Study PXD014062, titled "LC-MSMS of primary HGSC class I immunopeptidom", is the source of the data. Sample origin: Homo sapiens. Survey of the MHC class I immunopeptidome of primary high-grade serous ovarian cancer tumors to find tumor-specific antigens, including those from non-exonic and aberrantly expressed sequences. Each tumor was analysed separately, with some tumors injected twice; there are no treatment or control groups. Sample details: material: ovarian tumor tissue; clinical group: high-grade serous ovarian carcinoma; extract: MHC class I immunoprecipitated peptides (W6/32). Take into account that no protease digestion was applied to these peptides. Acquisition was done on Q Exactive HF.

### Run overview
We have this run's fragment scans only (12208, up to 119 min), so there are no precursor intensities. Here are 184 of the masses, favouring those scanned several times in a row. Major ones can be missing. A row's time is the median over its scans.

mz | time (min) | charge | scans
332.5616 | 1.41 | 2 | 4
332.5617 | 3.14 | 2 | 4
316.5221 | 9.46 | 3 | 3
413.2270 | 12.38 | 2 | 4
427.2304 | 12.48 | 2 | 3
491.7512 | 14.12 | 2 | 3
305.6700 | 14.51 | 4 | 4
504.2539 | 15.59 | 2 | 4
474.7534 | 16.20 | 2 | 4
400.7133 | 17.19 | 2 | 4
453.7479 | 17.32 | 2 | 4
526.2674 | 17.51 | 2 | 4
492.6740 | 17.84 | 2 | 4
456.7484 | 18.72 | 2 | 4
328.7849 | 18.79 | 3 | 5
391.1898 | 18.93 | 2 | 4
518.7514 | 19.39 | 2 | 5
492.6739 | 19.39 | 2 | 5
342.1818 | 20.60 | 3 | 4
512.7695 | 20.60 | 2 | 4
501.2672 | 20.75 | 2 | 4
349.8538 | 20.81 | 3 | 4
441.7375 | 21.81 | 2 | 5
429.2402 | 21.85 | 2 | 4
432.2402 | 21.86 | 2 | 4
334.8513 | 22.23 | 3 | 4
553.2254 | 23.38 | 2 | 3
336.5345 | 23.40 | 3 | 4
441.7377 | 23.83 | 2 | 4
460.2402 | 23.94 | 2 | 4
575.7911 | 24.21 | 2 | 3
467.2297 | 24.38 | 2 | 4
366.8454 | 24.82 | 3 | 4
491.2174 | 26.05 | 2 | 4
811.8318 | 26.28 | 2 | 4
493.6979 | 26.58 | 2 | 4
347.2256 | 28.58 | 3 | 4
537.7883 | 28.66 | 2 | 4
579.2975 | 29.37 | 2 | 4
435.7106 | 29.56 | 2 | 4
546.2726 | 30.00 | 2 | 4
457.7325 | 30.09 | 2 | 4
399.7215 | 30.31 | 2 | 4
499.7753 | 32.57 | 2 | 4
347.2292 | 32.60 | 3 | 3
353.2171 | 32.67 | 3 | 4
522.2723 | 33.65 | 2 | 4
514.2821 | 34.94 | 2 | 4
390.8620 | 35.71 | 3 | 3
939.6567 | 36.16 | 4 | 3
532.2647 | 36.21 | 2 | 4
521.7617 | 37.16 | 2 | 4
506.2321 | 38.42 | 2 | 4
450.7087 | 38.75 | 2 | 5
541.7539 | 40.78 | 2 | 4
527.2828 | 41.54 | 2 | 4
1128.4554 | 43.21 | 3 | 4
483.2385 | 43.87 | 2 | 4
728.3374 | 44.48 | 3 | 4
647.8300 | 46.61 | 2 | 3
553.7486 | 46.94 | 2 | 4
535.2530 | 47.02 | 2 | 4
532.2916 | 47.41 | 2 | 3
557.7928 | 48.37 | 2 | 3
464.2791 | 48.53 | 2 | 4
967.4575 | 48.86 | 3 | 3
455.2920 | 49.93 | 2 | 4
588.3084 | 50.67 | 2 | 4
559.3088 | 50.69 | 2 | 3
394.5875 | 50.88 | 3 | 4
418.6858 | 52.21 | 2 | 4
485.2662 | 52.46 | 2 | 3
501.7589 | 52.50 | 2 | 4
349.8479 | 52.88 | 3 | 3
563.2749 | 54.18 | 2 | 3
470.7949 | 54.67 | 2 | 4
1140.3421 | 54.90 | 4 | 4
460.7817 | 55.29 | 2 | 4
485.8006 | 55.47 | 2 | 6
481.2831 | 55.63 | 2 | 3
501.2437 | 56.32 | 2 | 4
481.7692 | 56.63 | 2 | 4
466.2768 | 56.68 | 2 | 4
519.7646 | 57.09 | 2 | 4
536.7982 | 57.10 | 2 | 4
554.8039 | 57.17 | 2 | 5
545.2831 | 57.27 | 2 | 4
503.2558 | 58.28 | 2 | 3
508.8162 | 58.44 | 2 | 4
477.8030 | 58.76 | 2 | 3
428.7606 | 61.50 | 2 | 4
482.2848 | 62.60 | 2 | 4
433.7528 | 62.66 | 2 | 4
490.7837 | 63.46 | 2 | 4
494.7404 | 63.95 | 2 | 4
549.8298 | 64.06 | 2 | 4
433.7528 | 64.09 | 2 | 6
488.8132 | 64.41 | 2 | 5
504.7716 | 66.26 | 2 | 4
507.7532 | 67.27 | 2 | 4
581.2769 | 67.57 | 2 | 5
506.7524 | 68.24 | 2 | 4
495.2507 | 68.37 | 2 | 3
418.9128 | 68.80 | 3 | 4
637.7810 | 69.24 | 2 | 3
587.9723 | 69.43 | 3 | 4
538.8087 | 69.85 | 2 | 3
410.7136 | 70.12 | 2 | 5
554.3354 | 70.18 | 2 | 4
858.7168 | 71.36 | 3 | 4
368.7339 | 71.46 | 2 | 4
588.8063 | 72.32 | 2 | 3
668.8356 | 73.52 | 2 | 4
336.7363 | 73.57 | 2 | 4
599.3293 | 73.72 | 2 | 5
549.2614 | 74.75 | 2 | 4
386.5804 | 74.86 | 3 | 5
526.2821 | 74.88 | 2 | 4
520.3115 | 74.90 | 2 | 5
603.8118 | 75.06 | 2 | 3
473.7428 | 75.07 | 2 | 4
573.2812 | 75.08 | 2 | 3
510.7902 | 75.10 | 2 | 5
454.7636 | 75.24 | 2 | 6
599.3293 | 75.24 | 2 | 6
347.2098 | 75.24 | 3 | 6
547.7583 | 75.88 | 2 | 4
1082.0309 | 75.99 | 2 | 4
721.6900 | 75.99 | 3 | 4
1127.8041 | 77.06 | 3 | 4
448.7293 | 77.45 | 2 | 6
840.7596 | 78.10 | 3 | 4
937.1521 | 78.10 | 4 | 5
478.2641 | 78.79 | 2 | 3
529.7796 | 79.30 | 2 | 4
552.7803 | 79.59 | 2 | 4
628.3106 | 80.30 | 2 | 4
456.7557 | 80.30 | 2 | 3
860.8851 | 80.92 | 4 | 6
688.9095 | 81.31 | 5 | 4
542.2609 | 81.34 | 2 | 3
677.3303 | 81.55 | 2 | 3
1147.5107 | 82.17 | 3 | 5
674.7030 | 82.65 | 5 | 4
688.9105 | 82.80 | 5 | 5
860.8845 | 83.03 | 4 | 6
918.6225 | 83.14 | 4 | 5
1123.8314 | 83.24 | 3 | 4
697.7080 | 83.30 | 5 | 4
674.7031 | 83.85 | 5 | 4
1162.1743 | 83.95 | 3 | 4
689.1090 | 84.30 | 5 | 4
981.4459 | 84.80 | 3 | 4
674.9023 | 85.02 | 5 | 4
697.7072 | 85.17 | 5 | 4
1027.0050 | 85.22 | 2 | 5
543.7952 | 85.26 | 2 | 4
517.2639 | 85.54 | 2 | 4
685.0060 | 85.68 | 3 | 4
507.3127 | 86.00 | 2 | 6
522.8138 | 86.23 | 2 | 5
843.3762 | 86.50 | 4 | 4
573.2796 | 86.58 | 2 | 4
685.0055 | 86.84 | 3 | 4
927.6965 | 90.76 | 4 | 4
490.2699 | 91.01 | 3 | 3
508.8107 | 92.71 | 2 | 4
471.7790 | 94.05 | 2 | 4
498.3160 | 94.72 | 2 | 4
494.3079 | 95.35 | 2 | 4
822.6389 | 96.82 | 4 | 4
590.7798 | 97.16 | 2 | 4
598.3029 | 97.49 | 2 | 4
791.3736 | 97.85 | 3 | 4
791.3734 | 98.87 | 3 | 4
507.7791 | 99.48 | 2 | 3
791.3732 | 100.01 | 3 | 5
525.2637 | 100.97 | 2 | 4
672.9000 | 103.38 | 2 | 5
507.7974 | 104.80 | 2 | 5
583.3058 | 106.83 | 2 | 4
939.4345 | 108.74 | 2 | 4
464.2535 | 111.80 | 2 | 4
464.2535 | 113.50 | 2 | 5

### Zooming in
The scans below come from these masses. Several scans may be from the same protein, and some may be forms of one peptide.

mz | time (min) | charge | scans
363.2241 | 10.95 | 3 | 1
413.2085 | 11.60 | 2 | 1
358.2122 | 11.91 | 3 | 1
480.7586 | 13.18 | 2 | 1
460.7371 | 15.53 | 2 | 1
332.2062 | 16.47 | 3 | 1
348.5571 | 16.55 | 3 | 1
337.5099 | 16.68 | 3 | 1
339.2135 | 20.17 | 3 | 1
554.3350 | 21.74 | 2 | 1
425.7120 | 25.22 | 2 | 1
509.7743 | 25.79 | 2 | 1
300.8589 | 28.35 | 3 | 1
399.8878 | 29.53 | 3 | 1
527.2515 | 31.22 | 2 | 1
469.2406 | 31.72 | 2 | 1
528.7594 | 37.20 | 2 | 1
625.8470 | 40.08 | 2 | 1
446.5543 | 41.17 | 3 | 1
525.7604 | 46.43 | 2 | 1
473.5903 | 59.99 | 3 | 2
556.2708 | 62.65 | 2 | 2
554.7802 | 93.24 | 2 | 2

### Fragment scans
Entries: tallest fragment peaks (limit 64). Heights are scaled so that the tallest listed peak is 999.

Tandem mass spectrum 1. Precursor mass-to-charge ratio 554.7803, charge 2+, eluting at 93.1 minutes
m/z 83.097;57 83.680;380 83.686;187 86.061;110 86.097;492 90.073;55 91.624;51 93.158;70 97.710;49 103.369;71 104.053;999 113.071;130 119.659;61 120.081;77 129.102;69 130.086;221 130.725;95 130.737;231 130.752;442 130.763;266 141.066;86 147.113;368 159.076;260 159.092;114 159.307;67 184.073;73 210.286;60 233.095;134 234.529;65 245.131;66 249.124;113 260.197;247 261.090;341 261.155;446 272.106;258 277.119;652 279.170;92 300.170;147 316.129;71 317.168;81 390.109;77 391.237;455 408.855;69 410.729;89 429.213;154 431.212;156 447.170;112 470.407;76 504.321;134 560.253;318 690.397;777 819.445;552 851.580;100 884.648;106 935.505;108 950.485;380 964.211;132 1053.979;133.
Interpreted peaks:
- 147.113: y1+ +K
- 260.197: y2+ +I
- 391.237: y3+ +M
- 504.321: y4+ +I
- 690.397: y5+ +W
- 819.445: y6+ +E
- 950.485: y7+ +M
- 159.076: b2+ +GT
- 129.102: y1-H2O+
- 130.086: y1-NH3+
- 141.066: b2-H2O+
- 272.106: b3-H2O+
- 233.095: TM internal
- 245.131: IM internal
- 261.090: ME internal
- 300.170: WI internal
- 316.129: EW internal
- 429.213: EWI internal
- 431.212: WIM internal
- 447.170: MEW internal
- 560.253: MEWI internal
- 86.097: L/I immonium
- 104.053: M immonium
- 159.092: W immonium
Best match: GTMEWIMIK (high, 99%)
From: Ubiquinol-cytochrome c reductase complex assembly factor 5 (UQCC5, Q8WVI0)

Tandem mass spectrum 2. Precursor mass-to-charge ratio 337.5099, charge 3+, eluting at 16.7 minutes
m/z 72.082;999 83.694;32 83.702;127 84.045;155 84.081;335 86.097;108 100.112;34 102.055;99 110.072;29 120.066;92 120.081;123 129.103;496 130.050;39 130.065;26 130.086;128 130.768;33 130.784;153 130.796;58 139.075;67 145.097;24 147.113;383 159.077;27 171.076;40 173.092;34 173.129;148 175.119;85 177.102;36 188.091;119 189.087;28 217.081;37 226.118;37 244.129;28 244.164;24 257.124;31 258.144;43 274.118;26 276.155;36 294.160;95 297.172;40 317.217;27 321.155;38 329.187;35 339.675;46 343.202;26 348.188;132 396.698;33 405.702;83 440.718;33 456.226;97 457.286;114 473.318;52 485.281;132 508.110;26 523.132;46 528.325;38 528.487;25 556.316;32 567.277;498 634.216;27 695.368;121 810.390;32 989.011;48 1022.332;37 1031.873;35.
Interpreted peaks:
- 147.113: y1+ +K
- 276.155: y2+ +E
- 567.277: y5+ +GSF
- 695.368: y6+ +K
- 348.188: y6++
- 810.390: y7+ +D
- 405.702: y7++
- 456.226: y8++ +T
- 129.103: y1-H2O+
- 130.086: y1-NH3+
- 258.144: y2-H2O+
- 339.675: y6-NH3++
- 396.698: y7-H2O++
- 173.129: a2+
- 189.087: TD-CO internal
- 217.081: TD internal
- 244.129: DK internal
- 72.082: V immonium
- 84.045: E-H2O immonium
- 84.081: K-NH3 immonium
- 102.055: E immonium
- 120.081: F immonium
Best match: VTDKGSFEK (high, 99%)
From: GTP-binding protein RAD (RRAD, P55042)

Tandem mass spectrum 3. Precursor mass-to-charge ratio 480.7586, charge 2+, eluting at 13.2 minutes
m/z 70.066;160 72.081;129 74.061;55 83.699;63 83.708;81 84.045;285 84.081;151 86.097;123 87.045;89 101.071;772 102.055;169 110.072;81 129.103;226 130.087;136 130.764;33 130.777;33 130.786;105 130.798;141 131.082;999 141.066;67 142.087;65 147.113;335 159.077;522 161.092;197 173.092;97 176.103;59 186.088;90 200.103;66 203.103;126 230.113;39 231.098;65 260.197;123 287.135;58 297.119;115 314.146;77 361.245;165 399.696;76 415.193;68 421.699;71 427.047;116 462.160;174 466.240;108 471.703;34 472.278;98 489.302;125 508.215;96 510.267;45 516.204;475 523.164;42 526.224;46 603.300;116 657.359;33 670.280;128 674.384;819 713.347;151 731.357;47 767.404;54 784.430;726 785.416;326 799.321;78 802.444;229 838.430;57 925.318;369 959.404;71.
Interpreted peaks:
- 147.113: y1+ +K
- 260.197: y2+ +L
- 361.245: y3+ +T
- 489.302: y4+ +Q
- 674.384: y6+ +GQ
- 802.444: y7+ +Q
- 159.077: b2+ +SA
- 287.135: b3+ +Q
- 129.103: y1-H2O+
- 130.087: y1-NH3+
- 472.278: y4-NH3+
- 657.359: y6-NH3+
- 784.430: y7-H2O+
- 785.416: y7-NH3+
- 141.066: b2-H2O+
- 131.082: a2+
- 186.088: QG internal
- 200.103: AQ internal
- 230.113: QT internal
- 314.146: QGQ internal
- 415.193: GQQT internal
- 74.061: T immonium
- 84.045: Q-NH3 immonium
- 84.081: K-NH3 immonium
- 86.097: L/I immonium
- 101.071: Q immonium
Best match: SAQGQQTLK (high, 99%)
From: YEATS domain-containing protein 2 (YEATS2, Q9ULM3)

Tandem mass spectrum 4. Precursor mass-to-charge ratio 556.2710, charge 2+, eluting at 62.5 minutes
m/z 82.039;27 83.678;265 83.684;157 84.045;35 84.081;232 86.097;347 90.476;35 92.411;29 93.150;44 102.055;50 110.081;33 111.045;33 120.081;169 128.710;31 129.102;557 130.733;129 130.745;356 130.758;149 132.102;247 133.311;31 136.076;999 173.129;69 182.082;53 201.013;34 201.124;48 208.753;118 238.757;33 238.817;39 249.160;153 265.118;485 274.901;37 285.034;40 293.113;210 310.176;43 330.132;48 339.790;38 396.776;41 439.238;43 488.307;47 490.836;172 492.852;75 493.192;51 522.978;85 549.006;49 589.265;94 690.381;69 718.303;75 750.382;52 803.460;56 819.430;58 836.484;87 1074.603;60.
Interpreted peaks:
- 132.102: y1+ +L
- 488.307: y4+ +KEV
- 310.176: y5++ +M
- 690.381: y6+ +A
- 819.430: y7+ +E
- 293.113: b2+ +YE
- 493.192: b4+ +EA
- 265.118: a2+
- 84.045: E-H2O immonium
- 84.081: K-NH3 immonium
- 86.097: L/I immonium
- 102.055: E immonium
- 136.076: Y immonium
Best match: YEEAMKEVL (high, 99%)
From: Ankycorbin (RAI14, Q9P0K7)

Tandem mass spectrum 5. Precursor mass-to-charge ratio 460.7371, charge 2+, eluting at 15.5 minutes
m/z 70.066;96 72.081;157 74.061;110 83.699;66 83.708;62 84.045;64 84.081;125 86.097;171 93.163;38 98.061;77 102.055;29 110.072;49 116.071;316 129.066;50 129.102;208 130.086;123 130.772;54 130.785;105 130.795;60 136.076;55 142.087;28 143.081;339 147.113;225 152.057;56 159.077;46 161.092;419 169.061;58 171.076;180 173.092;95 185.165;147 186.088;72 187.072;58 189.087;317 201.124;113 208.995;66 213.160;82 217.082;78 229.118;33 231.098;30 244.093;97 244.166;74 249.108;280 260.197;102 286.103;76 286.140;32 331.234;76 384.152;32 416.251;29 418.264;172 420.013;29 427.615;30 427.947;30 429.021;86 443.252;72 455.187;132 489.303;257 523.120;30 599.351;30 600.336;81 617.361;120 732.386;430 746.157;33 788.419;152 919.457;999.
Interpreted peaks:
- 147.113: y1+ +K
- 260.197: y2+ +I
- 331.234: y3+ +A
- 418.264: y4+ +S
- 489.303: y5+ +A
- 617.361: y6+ +Q
- 732.386: y7+ +D
- 189.087: b2+ +ST
- 129.102: y1-H2O+
- 130.086: y1-NH3+
- 201.124: y4-NH3++
- 599.351: y6-H2O+
- 600.336: y6-NH3+
- 171.076: b2-H2O+
- 286.103: b3-H2O+
- 161.092: a2+
- 74.061: T immonium
- 84.045: Q-NH3 immonium
- 84.081: K-NH3 immonium
- 86.097: L/I immonium
Best match: STDQASAIK (high, 99%)
From: E3 ubiquitin-protein ligase UBR4 (UBR4, Q5T4S7)

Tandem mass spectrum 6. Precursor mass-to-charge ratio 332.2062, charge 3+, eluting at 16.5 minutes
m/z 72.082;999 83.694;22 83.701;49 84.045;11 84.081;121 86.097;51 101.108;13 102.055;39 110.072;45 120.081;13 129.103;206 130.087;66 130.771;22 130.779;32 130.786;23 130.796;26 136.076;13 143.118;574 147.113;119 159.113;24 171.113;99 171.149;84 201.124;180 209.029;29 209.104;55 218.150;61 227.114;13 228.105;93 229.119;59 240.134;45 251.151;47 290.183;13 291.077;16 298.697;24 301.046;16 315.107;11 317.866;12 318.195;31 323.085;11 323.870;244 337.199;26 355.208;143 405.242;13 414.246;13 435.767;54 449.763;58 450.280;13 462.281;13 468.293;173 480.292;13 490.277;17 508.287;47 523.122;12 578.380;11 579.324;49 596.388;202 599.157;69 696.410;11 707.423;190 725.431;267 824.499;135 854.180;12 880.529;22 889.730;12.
Interpreted peaks:
- 147.113: y1+ +K
- 218.150: y2+ +A
- 355.208: y3+ +H
- 468.293: y4+ +I
- 596.388: y5+ +K
- 298.697: y5++
- 725.431: y6+ +E
- 824.499: y7+ +V
- 171.113: b2+ +AV
- 129.103: y1-H2O+
- 130.087: y1-NH3+
- 201.124: y2-NH3+
- 337.199: y3-H2O+
- 450.280: y4-H2O+
- 290.183: y5-NH3++
- 707.423: y6-H2O+
- 143.118: a2+
- 209.104: HA internal
- 229.119: VE internal
- 251.151: IH internal
- 508.287: EKIH internal
- 72.082: V immonium
- 84.045: E-H2O immonium
- 84.081: K-NH3 immonium
- 86.097: L/I immonium
- 101.108: K immonium
- 102.055: E immonium
- 110.072: H immonium
Best match: AVVEKIHAK (high, 99%)
From: GTP-binding protein 2 (GTPBP2, Q9BX10)

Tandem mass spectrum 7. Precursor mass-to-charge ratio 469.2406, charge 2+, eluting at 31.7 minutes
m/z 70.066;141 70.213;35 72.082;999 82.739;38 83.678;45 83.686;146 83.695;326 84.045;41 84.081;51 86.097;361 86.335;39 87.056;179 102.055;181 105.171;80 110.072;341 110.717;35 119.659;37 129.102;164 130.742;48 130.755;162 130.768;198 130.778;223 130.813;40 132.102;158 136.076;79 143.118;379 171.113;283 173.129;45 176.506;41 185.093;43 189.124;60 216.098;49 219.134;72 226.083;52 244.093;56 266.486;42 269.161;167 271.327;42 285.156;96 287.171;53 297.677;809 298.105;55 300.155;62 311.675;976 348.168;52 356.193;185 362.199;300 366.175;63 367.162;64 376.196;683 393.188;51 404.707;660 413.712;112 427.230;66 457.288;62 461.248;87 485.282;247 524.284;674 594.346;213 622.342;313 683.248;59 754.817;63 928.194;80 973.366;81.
Interpreted peaks:
- 132.102: y1+ +L
- 269.161: y2+ +H
- 356.193: y3+ +S
- 427.230: y4+ +A
- 524.284: y5+ +P
- 171.113: b2+ +VA
- 285.156: b3+ +N
- 143.118: a2+
- 393.188: PASH internal
- 70.066: P immonium
- 72.082: V immonium
- 84.045: E-H2O immonium
- 86.097: L/I immonium
- 87.056: N immonium
- 102.055: E immonium
- 110.072: H immonium
Best match: VANEPASHL (high, 99%)
From: Beta-glucuronidase (GUSB, P08236)

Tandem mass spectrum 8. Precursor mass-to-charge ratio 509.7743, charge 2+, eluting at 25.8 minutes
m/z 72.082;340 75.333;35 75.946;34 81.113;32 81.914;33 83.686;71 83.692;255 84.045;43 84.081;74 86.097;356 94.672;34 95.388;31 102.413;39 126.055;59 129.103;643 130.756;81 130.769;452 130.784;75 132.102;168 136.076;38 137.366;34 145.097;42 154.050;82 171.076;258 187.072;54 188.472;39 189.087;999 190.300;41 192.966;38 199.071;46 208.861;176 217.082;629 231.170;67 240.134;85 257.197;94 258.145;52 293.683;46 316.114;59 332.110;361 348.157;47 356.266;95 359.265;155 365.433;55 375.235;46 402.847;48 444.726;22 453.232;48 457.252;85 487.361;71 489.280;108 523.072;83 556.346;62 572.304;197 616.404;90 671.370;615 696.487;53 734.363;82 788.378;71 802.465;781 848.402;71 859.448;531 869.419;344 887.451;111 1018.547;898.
Interpreted peaks:
- 132.102: y1+ +L
- 231.170: y2+ +V
- 359.265: y3+ +K
- 487.361: y4+ +K
- 616.404: y5+ +E
- 802.465: y7+ +DA
- 217.082: b2+ +SE
- 332.110: b3+ +D
- 788.378: b7+
- 887.451: b8+ +V
- 457.252: y8-H2O++
- 199.071: b2-H2O+
- 189.087: a2+
- 859.448: a8+
- 1018.547: prec+
- 187.072: DA internal
- 240.134: EK-H2O internal
- 257.197: KK internal
- 258.145: EK internal
- 316.114: EDA internal
- 356.266: KKV internal
- 72.082: V immonium
- 84.045: E-H2O immonium
- 84.081: K-NH3 immonium
- 86.097: L/I immonium
Best match: SEDAEKKVL (high, 99%)
From: Y-box-binding protein 3 (YBX3, P16989)

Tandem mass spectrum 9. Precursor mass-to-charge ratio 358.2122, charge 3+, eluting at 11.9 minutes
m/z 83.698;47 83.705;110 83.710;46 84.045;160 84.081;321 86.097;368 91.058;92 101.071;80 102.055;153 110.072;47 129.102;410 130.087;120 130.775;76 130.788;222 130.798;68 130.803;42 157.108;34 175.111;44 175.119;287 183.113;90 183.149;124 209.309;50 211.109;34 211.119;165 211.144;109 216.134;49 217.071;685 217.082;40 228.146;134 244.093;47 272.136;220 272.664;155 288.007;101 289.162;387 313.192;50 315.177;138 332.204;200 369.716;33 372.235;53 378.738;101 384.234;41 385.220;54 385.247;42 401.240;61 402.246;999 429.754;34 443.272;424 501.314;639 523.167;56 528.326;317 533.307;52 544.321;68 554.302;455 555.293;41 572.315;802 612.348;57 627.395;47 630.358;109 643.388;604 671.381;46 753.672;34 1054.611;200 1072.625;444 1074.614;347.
Interpreted peaks:
- 175.119: y1+ +R
- 289.162: y2+ +N
- 402.246: y3+ +I
- 501.314: y4+ +V
- 630.358: y5+ +E
- 228.146: b2+ +AR
- 315.177: b3+ +S
- 443.272: b4+ +K
- 572.315: b5+ +E
- 671.381: b6+ +V
- 157.108: y1-H2O+
- 272.136: y2-NH3+
- 384.234: y3-H2O+
- 385.220: y3-NH3+
- 612.348: y5-H2O+
- 211.119: b2-NH3+
- 554.302: b5-H2O+
- 555.293: b5-NH3+
- 544.321: a5+
- 643.388: a6+
- 1072.625: prec+
- 216.134: SK internal
- 372.235: RSK internal
- 84.045: E-H2O immonium
- 84.081: K-NH3 immonium
- 86.097: L/I immonium
- 102.055: E immonium
Best match: ARSKEVINR (high, 99%)
From: Kinesin-like protein KIF22 (KIF22, Q14807)

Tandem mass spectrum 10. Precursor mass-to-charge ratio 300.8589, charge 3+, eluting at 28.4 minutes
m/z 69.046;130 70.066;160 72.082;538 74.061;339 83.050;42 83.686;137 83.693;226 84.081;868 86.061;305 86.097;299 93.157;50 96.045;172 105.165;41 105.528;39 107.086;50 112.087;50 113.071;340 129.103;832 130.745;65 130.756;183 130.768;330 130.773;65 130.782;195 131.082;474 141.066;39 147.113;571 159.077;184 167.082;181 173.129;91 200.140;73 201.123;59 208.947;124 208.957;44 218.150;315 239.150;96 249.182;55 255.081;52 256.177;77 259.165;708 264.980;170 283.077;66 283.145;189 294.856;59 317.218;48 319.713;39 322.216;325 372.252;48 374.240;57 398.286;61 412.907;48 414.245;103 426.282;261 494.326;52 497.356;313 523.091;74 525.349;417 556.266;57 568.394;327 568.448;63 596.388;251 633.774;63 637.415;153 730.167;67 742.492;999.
Interpreted peaks:
- 147.113: y1+ +K
- 74.061: y1++
- 218.150: y2+ +A
- 317.218: y3+ +V
- 374.240: y4+ +G
- 322.216: y6++ +RI
- 742.492: y7+ +V
- 159.077: b2+ +GT
- 414.245: b4+ +VR
- 129.103: y1-H2O+
- 200.140: y2-H2O+
- 201.123: y2-NH3+
- 141.066: b2-H2O+
- 131.082: a2+
- 294.856: prec-H2O+++
- 426.282: VRIG internal
- 72.082: V immonium
- 84.081: K-NH3 immonium
- 86.097: L/I immonium
- 112.087: R-NH3 immonium
Best match: GTVRIGVAK (high, 99%)
From: Multiple PDZ domain protein (MPDZ, O75970)

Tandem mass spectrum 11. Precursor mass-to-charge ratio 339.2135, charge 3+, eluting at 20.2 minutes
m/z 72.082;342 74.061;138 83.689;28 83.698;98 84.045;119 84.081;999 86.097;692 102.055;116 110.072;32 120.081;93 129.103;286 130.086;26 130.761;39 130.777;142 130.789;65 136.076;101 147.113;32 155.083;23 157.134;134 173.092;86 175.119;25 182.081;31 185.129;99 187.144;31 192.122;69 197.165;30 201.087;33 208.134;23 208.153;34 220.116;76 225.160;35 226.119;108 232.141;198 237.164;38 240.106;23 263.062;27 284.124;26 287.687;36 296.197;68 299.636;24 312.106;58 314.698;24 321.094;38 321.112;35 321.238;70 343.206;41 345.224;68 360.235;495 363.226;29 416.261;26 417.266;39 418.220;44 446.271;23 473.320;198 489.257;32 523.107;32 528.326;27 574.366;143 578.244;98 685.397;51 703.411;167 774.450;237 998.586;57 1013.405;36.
Interpreted peaks:
- 147.113: y1+ +K
- 74.061: y1++
- 360.235: y3+ +GR
- 473.320: y4+ +L
- 237.164: y4++
- 574.366: y5+ +T
- 287.687: y5++
- 703.411: y6+ +E
- 774.450: y7+ +A
- 129.103: y1-H2O+
- 130.086: y1-NH3+
- 343.206: y3-NH3+
- 685.397: y6-H2O+
- 225.160: b2-NH3+
- 296.197: b3-NH3+
- 84.045: E-H2O immonium
- 84.081: K-NH3 immonium
- 86.097: L/I immonium
- 102.055: E immonium
Best match: KLAETLGRK (high, 99%)
From: LIM and senescent cell antigen-like-containing domain protein 1 (LIMS1, P48059)

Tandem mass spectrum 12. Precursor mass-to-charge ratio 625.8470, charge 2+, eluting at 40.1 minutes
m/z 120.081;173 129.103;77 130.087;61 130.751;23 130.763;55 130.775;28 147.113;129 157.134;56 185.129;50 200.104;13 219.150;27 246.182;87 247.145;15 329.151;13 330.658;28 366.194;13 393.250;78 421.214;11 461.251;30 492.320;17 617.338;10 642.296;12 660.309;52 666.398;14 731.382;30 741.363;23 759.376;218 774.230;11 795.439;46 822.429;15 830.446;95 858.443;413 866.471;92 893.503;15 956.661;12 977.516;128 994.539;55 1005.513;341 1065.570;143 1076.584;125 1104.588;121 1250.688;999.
Interpreted peaks:
- 147.113: y1+ +K
- 246.182: y2+ +V
- 393.250: y3+ +F
- 492.320: y4+ +V
- 660.309: b6+
- 330.658: b6++
- 759.376: b7+ +V
- 858.443: b8+ +V
- 1005.513: b9+ +F
- 1104.588: b10+ +V
- 129.103: y1-H2O+
- 130.087: y1-NH3+
- 642.296: b6-H2O+
- 741.363: b7-H2O+
- 421.214: b8-NH3++
- 731.382: a7+
- 830.446: a8+
- 977.516: a9+
- 1076.584: a10+
- 617.338: prec-NH3++
- 1250.688: prec+
- 219.150: VF-CO internal
- 247.145: VF internal
- 120.081: F immonium
Best match: SRNSNTVVFVK (high, 99%)
From: TOX high mobility group box family member 4 (TOX4, O94842)

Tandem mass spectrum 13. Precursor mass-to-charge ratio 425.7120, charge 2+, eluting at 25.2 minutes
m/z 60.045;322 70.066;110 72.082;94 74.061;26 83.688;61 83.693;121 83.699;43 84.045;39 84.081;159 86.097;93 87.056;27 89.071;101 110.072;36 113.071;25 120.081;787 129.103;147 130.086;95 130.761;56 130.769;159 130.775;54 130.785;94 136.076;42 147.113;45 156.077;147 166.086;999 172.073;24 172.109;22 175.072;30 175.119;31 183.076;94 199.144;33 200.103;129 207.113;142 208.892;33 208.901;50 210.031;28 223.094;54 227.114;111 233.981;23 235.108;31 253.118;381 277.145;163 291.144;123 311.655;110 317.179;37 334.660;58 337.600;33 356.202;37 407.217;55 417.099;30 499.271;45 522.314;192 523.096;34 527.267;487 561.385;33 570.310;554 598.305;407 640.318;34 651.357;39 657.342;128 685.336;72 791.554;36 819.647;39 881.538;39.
Interpreted peaks:
- 166.086: y1+ +F
- 253.118: y2+ +S
- 356.202: b4+
- 207.113: b5++ +G
- 527.267: b6+ +N
- 598.305: b7+ +A
- 685.336: b8+ +S
- 235.108: y2-H2O+
- 291.144: b7-NH3++
- 334.660: b8-NH3++
- 499.271: a6+
- 570.310: a7+
- 657.342: a8+
- 200.103: AAG internal
- 60.045: S immonium
- 87.056: N immonium
- 120.081: F immonium
Best match: GRAAGNASF (high, 99%)
From: Histone deacetylase complex subunit SAP30 (SAP30, O75446)

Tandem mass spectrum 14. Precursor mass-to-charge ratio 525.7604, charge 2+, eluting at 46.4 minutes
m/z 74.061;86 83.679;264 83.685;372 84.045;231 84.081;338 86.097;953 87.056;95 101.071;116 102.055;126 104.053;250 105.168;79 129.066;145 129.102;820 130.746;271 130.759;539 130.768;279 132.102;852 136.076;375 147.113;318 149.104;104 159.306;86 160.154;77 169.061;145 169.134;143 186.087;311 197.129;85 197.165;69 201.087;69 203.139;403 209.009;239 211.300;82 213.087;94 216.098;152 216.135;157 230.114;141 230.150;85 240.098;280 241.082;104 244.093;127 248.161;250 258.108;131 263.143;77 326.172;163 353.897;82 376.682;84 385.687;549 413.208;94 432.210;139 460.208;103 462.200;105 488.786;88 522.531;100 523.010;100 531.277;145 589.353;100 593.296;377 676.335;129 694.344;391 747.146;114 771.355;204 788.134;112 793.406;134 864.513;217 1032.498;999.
Interpreted peaks:
- 132.102: y1+ +L
- 263.143: y2+ +M
- 593.296: y5+ +SKD
- 694.344: y6+ +T
- 793.406: y7+ +V
- 258.108: b2+ +QE
- 460.208: b8++
- 676.335: y6-H2O+
- 240.098: b2-H2O+
- 241.082: b2-NH3+
- 771.355: b7-NH3+
- 385.687: b7-H2O++
- 101.071: a1+
- 230.114: a2+
- 432.210: TSKD internal
- 462.200: SKDM internal
- 74.061: T immonium
- 84.045: E-H2O immonium
- 84.081: K-NH3 immonium
- 86.097: L/I immonium
- 102.055: E immonium
- 104.053: M immonium
Best match: QEVTSKDML (high, 99%)
From: Coiled-coil domain-containing protein 32 (CCDC32, Q9BV29)

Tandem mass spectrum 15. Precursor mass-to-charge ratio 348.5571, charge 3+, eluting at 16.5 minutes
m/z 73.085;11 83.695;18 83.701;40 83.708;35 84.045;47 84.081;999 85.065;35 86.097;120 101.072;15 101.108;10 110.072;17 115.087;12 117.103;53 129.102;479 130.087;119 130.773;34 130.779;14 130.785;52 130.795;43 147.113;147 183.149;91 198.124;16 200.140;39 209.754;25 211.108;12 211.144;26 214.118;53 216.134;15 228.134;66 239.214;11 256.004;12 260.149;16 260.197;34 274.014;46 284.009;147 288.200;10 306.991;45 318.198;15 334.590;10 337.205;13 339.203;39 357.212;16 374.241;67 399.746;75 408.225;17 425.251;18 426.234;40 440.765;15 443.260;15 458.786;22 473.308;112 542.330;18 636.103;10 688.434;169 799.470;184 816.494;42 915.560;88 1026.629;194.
Interpreted peaks:
- 147.113: y1+ +K
- 260.197: y2+ +L
- 374.241: y3+ +N
- 473.308: y4+ +V
- 688.434: y6+ +SK
- 816.494: y7+ +Q
- 915.560: y8+ +V
- 443.260: b4+
- 129.102: y1-H2O+
- 130.087: y1-NH3+
- 357.212: y3-NH3+
- 799.470: y7-NH3+
- 399.746: y7-H2O++
- 211.144: b2-NH3+
- 339.203: b3-NH3+
- 425.251: b4-H2O+
- 426.234: b4-NH3+
- 440.765: b8-NH3++
- 101.108: a1+
- 84.045: Q-NH3 immonium
- 84.081: K-NH3 immonium
- 86.097: L/I immonium
- 101.072: Q immonium
Best match: KVQSKVNLK (high, 99%)
From: Cytoplasmic dynein 1 heavy chain 1 (DYNC1H1, Q14204)

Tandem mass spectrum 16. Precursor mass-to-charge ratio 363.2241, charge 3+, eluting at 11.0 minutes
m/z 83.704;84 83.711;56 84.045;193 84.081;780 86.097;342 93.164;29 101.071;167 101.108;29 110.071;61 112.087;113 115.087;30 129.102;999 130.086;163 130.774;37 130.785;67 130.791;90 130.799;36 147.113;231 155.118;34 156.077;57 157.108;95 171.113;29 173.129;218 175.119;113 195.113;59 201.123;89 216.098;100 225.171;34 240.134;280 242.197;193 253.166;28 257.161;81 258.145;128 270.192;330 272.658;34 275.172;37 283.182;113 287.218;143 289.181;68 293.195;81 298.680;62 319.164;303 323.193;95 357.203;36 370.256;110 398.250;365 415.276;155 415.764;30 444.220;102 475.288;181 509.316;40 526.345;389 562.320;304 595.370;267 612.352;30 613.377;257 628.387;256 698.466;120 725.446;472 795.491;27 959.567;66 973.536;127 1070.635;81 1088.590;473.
Interpreted peaks:
- 147.113: y1+ +K
- 275.172: y2+ +Q
- 475.288: y4+ +IS
- 562.320: y5+ +S
- 270.192: b2+ +RI
- 398.250: b3+ +Q
- 526.345: b4+ +K
- 613.377: b5+ +S
- 129.102: y1-H2O+
- 130.086: y1-NH3+
- 257.161: y2-H2O+
- 258.145: y2-NH3+
- 272.658: y5-H2O++
- 253.166: b2-NH3+
- 509.316: b4-NH3+
- 595.370: b5-H2O+
- 298.680: b5-NH3++
- 242.197: a2+
- 370.256: a3+
- 84.045: Q-NH3 immonium
- 84.081: K-NH3 immonium
- 86.097: L/I immonium
- 101.071: Q immonium
- 101.108: K immonium
- 112.087: R-NH3 immonium
Best match: RIQKSISQK (high, 99%)
From: Histone deacetylase complex subunit SAP30 (SAP30, O75446)

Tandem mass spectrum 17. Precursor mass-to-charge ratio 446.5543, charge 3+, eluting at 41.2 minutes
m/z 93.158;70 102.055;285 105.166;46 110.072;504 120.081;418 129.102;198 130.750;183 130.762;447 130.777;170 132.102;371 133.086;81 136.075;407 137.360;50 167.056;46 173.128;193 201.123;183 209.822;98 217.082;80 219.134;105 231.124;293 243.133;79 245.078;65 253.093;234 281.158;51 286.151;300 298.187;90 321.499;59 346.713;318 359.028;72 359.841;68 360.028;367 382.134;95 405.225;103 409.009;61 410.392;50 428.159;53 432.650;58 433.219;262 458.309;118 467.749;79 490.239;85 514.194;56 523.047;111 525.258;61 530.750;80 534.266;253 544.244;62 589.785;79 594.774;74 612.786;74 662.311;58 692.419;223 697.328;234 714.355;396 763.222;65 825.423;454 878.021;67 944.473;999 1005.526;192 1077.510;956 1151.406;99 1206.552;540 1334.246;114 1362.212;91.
Interpreted peaks:
- 132.102: y1+ +L
- 286.151: b2+ +RE
- 433.219: b3+ +F
- 534.266: b4+ +T
- 697.328: b5+ +Y
- 825.423: b6+ +K
- 1077.510: b8+ +HD
- 1206.552: b9+ +E
- 243.133: y2-H2O+
- 944.473: b7-H2O+
- 530.750: b8-NH3++
- 594.774: b9-H2O++
- 405.225: a3+
- 217.082: DE-CO internal
- 245.078: DE internal
- 253.093: HD internal
- 382.134: HDE internal
- 102.055: E immonium
- 110.072: H immonium
- 120.081: F immonium
- 136.075: Y immonium
Best match: REFTYKHDEL (high, 99%)
From: Peptidyl-prolyl cis-trans isomerase FKBP14 (FKBP14, Q9NWM8)

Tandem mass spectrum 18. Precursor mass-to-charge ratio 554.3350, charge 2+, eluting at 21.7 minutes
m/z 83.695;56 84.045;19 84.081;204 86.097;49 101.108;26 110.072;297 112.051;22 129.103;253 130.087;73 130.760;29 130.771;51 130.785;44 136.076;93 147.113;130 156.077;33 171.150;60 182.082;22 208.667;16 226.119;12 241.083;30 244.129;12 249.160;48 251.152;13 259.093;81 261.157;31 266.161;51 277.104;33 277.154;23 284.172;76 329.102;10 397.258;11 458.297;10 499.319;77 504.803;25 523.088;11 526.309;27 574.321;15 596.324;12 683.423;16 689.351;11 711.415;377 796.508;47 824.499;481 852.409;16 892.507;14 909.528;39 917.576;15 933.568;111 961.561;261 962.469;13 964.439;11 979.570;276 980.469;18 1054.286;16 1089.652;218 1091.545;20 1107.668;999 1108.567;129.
Interpreted peaks:
- 147.113: y1+ +K
- 284.172: y2+ +H
- 397.258: y3+ +I
- 909.528: y7+
- 504.803: y8++ +V
- 711.415: b6+
- 824.499: b7+ +I
- 961.561: b8+ +H
- 129.103: y1-H2O+
- 130.087: y1-NH3+
- 266.161: y2-H2O+
- 892.507: y7-NH3+
- 171.150: a2+
- 683.423: a6+
- 796.508: a7+
- 933.568: a8+
- 1107.668: prec+
- 84.045: E-H2O immonium
- 84.081: K-NH3 immonium
- 86.097: L/I immonium
- 101.108: K immonium
- 110.072: H immonium
Best match: VVQRVEIHK (high, 99%)
From: Tax1-binding protein 3 (TAX1BP3, O14907)

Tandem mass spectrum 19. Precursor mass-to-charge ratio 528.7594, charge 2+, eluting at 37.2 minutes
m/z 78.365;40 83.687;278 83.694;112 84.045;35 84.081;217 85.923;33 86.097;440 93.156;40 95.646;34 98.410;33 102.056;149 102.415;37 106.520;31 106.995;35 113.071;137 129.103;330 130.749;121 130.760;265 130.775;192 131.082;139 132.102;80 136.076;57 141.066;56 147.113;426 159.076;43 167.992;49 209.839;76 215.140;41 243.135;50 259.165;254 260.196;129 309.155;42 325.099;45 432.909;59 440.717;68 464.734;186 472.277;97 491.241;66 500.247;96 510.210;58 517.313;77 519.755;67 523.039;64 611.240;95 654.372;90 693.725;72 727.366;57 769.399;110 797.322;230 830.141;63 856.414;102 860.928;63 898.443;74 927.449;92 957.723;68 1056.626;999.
Interpreted peaks:
- 147.113: y1+ +K
- 260.196: y2+ +I
- 517.313: y4+ +AW
- 654.372: y5+ +H
- 769.399: y6+ +D
- 898.443: y7+ +E
- 500.247: y8++ +T
- 159.076: b2+ +GT
- 611.240: b6+
- 797.322: b7+ +W
- 129.103: y1-H2O+
- 440.717: y7-H2O++
- 491.241: y8-H2O++
- 141.066: b2-H2O+
- 131.082: a2+
- 519.755: prec-H2O++
- 510.210: DHAW internal
- 84.045: E-H2O immonium
- 84.081: K-NH3 immonium
- 86.097: L/I immonium
- 102.056: E immonium
Best match: GTEDHAWIK (high, 99%)
From: Cytokine-like nuclear factor N-PAC (GLYR1, Q49A26)

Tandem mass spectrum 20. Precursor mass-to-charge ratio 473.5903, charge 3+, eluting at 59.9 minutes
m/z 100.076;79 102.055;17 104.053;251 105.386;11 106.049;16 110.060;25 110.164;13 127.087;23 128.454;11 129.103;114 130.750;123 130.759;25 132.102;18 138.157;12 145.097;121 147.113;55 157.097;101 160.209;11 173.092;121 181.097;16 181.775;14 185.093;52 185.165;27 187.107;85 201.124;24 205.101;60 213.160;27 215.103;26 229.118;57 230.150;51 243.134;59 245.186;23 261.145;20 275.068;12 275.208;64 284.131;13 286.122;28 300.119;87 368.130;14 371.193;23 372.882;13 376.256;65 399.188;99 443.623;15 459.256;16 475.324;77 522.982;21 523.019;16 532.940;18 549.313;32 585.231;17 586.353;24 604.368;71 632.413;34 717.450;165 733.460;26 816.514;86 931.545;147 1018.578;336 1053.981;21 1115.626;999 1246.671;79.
Interpreted peaks:
- 147.113: y1+ +K
- 275.208: y2+ +K
- 376.256: y3+ +T
- 475.324: y4+ +V
- 604.368: y5+ +E
- 717.450: y6+ +L
- 816.514: y7+ +V
- 931.545: y8+ +D
- 1018.578: y9+ +S
- 1115.626: y10+ +P
- 1246.671: y11+ +M
- 173.092: b2+ +AT
- 129.103: y1-H2O+
- 586.353: y5-H2O+
- 549.313: y10-H2O++
- 286.122: b3-H2O+
- 585.231: b6-H2O+
- 145.097: a2+
- 157.097: PS-CO internal
- 185.093: PS internal
- 185.165: VL-CO internal
- 187.107: DV-CO internal
- 201.124: VT internal
- 213.160: VL internal
- 215.103: DV internal
- 229.118: EV internal
- 230.150: TK internal
- 243.134: LE internal
- 300.119: PSD internal
- 399.188: PSDV internal
- 102.055: E immonium
- 104.053: M immonium
Best match: ATMPSDVLEVTKK (high, 99%)
From: Eukaryotic initiation factor 4A-I (EIF4A1, P60842)

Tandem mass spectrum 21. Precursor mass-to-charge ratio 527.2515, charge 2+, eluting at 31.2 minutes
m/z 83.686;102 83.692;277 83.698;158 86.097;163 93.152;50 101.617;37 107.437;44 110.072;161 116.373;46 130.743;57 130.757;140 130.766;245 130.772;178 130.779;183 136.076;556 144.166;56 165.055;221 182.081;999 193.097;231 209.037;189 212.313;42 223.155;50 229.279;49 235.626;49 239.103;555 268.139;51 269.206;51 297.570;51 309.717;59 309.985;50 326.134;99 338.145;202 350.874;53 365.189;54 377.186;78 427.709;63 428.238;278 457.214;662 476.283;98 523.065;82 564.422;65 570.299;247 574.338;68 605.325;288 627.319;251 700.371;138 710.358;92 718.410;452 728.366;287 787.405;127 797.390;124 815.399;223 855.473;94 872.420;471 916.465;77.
Interpreted peaks:
- 182.081: y1+ +Y
- 239.103: y2+ +G
- 326.134: y3+ +S
- 457.214: b4+
- 570.299: b5+ +I
- 627.319: b6+ +G
- 728.366: b7+ +T
- 815.399: b8+ +S
- 872.420: b9+ +G
- 710.358: b7-H2O+
- 797.390: b8-H2O+
- 427.709: b9-H2O++
- 700.371: a7+
- 787.405: a8+
- 86.097: L/I immonium
- 136.076: Y immonium
Best match: ARNDIGTSGY (high, 99%)
From: Fibronectin type III domain-containing protein 3B (FNDC3B, Q53EP0)

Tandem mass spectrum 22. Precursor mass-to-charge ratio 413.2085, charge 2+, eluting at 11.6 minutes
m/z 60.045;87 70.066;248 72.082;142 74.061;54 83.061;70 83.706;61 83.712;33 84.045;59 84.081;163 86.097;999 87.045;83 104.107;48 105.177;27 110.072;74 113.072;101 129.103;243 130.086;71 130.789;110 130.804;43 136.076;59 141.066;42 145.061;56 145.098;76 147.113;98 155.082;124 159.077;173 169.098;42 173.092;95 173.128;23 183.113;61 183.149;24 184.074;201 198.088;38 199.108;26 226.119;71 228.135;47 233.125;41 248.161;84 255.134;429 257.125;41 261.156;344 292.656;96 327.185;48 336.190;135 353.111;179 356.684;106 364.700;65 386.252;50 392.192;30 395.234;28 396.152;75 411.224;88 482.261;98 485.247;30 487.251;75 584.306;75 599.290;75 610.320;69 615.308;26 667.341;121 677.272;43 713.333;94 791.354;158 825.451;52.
Interpreted peaks:
- 147.113: y1+ +K
- 248.161: y2+ +T
- 411.224: y3+ +Y
- 482.261: y4+ +A
- 610.320: y6+ +GA
- 667.341: y7+ +G
- 159.077: b2+ +AS
- 129.103: y1-H2O+
- 130.086: y1-NH3+
- 141.066: b2-H2O+
- 198.088: b3-H2O+
- 60.045: S immonium
- 74.061: T immonium
- 84.081: K-NH3 immonium
- 136.076: Y immonium
Best match: ASGGAAYTK (fairly high, 90%)
From: Thyroid hormone receptor-associated protein 3 (THRAP3, Q9Y2W1)

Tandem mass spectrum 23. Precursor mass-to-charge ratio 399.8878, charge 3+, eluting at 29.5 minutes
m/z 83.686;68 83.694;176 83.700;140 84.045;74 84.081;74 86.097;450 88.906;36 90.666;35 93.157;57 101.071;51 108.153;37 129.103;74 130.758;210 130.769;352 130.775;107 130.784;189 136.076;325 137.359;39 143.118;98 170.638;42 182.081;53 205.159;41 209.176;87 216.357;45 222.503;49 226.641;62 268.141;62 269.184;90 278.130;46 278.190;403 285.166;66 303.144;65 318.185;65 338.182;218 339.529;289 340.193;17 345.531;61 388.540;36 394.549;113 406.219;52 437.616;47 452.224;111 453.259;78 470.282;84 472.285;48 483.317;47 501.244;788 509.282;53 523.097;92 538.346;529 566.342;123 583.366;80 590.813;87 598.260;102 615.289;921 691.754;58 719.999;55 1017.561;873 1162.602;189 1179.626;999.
Interpreted peaks:
- 182.081: y1+ +Y
- 338.182: y2+ +R
- 501.244: y3+ +Y
- 615.289: y4+ +N
- 285.166: b2+ +QR
- 470.282: b4+ +KG
- 583.366: b5+ +L
- 598.260: y4-NH3+
- 268.141: b2-NH3+
- 453.259: b4-NH3+
- 226.641: b4-H2O++
- 566.342: b5-NH3+
- 101.071: a1+
- 84.045: Q-NH3 immonium
- 84.081: K-NH3 immonium
- 86.097: L/I immonium
- 136.076: Y immonium
Best match: QRKGLNYRY (high, 99%)
From: Metalloproteinase inhibitor 3 (TIMP3, P35625)

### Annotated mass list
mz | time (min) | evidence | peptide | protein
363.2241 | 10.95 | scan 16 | RIQKSISQK | SAP30
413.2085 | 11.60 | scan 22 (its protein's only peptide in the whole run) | ASGGAAYTK | THRAP3 (rests on one peptide)
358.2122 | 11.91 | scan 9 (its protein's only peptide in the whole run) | ARSKEVINR | KIF22 (rests on one peptide)
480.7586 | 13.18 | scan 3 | SAQGQQTLK | YEATS2
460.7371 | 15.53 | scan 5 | STDQASAIK | UBR4
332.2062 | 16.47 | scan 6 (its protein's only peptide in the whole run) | AVVEKIHAK | GTPBP2 (rests on one peptide)
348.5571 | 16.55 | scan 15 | KVQSKVNLK | DYNC1H1
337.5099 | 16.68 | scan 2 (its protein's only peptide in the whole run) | VTDKGSFEK | RRAD (rests on one peptide)
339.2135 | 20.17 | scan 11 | KLAETLGRK | LIMS1
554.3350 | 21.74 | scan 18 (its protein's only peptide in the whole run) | VVQRVEIHK | TAX1BP3 (rests on one peptide)
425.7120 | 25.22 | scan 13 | GRAAGNASF | SAP30
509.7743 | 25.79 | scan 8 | SEDAEKKVL | YBX3
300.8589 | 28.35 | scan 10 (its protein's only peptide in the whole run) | GTVRIGVAK | MPDZ (rests on one peptide)
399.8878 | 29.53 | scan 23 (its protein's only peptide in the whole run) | QRKGLNYRY | TIMP3 (rests on one peptide)
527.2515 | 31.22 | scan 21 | ARNDIGTSGY | FNDC3B
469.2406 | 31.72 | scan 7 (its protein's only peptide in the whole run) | VANEPASHL | GUSB (rests on one peptide)
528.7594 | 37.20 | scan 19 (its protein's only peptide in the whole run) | GTEDHAWIK | GLYR1 (rests on one peptide)
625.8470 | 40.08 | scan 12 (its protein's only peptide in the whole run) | SRNSNTVVFVK | TOX4 (rests on one peptide)
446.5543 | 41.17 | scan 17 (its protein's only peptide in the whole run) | REFTYKHDEL | FKBP14 (rests on one peptide)
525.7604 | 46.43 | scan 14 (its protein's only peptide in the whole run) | QEVTSKDML | CCDC32 (rests on one peptide)
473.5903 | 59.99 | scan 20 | ATMPSDVLEVTKK | EIF4A1
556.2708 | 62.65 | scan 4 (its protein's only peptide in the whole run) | YEEAMKEVL | RAI14 (rests on one peptide)
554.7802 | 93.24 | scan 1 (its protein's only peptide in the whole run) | GTMEWIMIK | UQCC5 (rests on one peptide)

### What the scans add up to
- Scans 13 and 16: 2 peptides of Histone deacetylase complex subunit SAP30 (SAP30, O75446). These scans cover residues 77-85 and 88-96 of its 220 residues.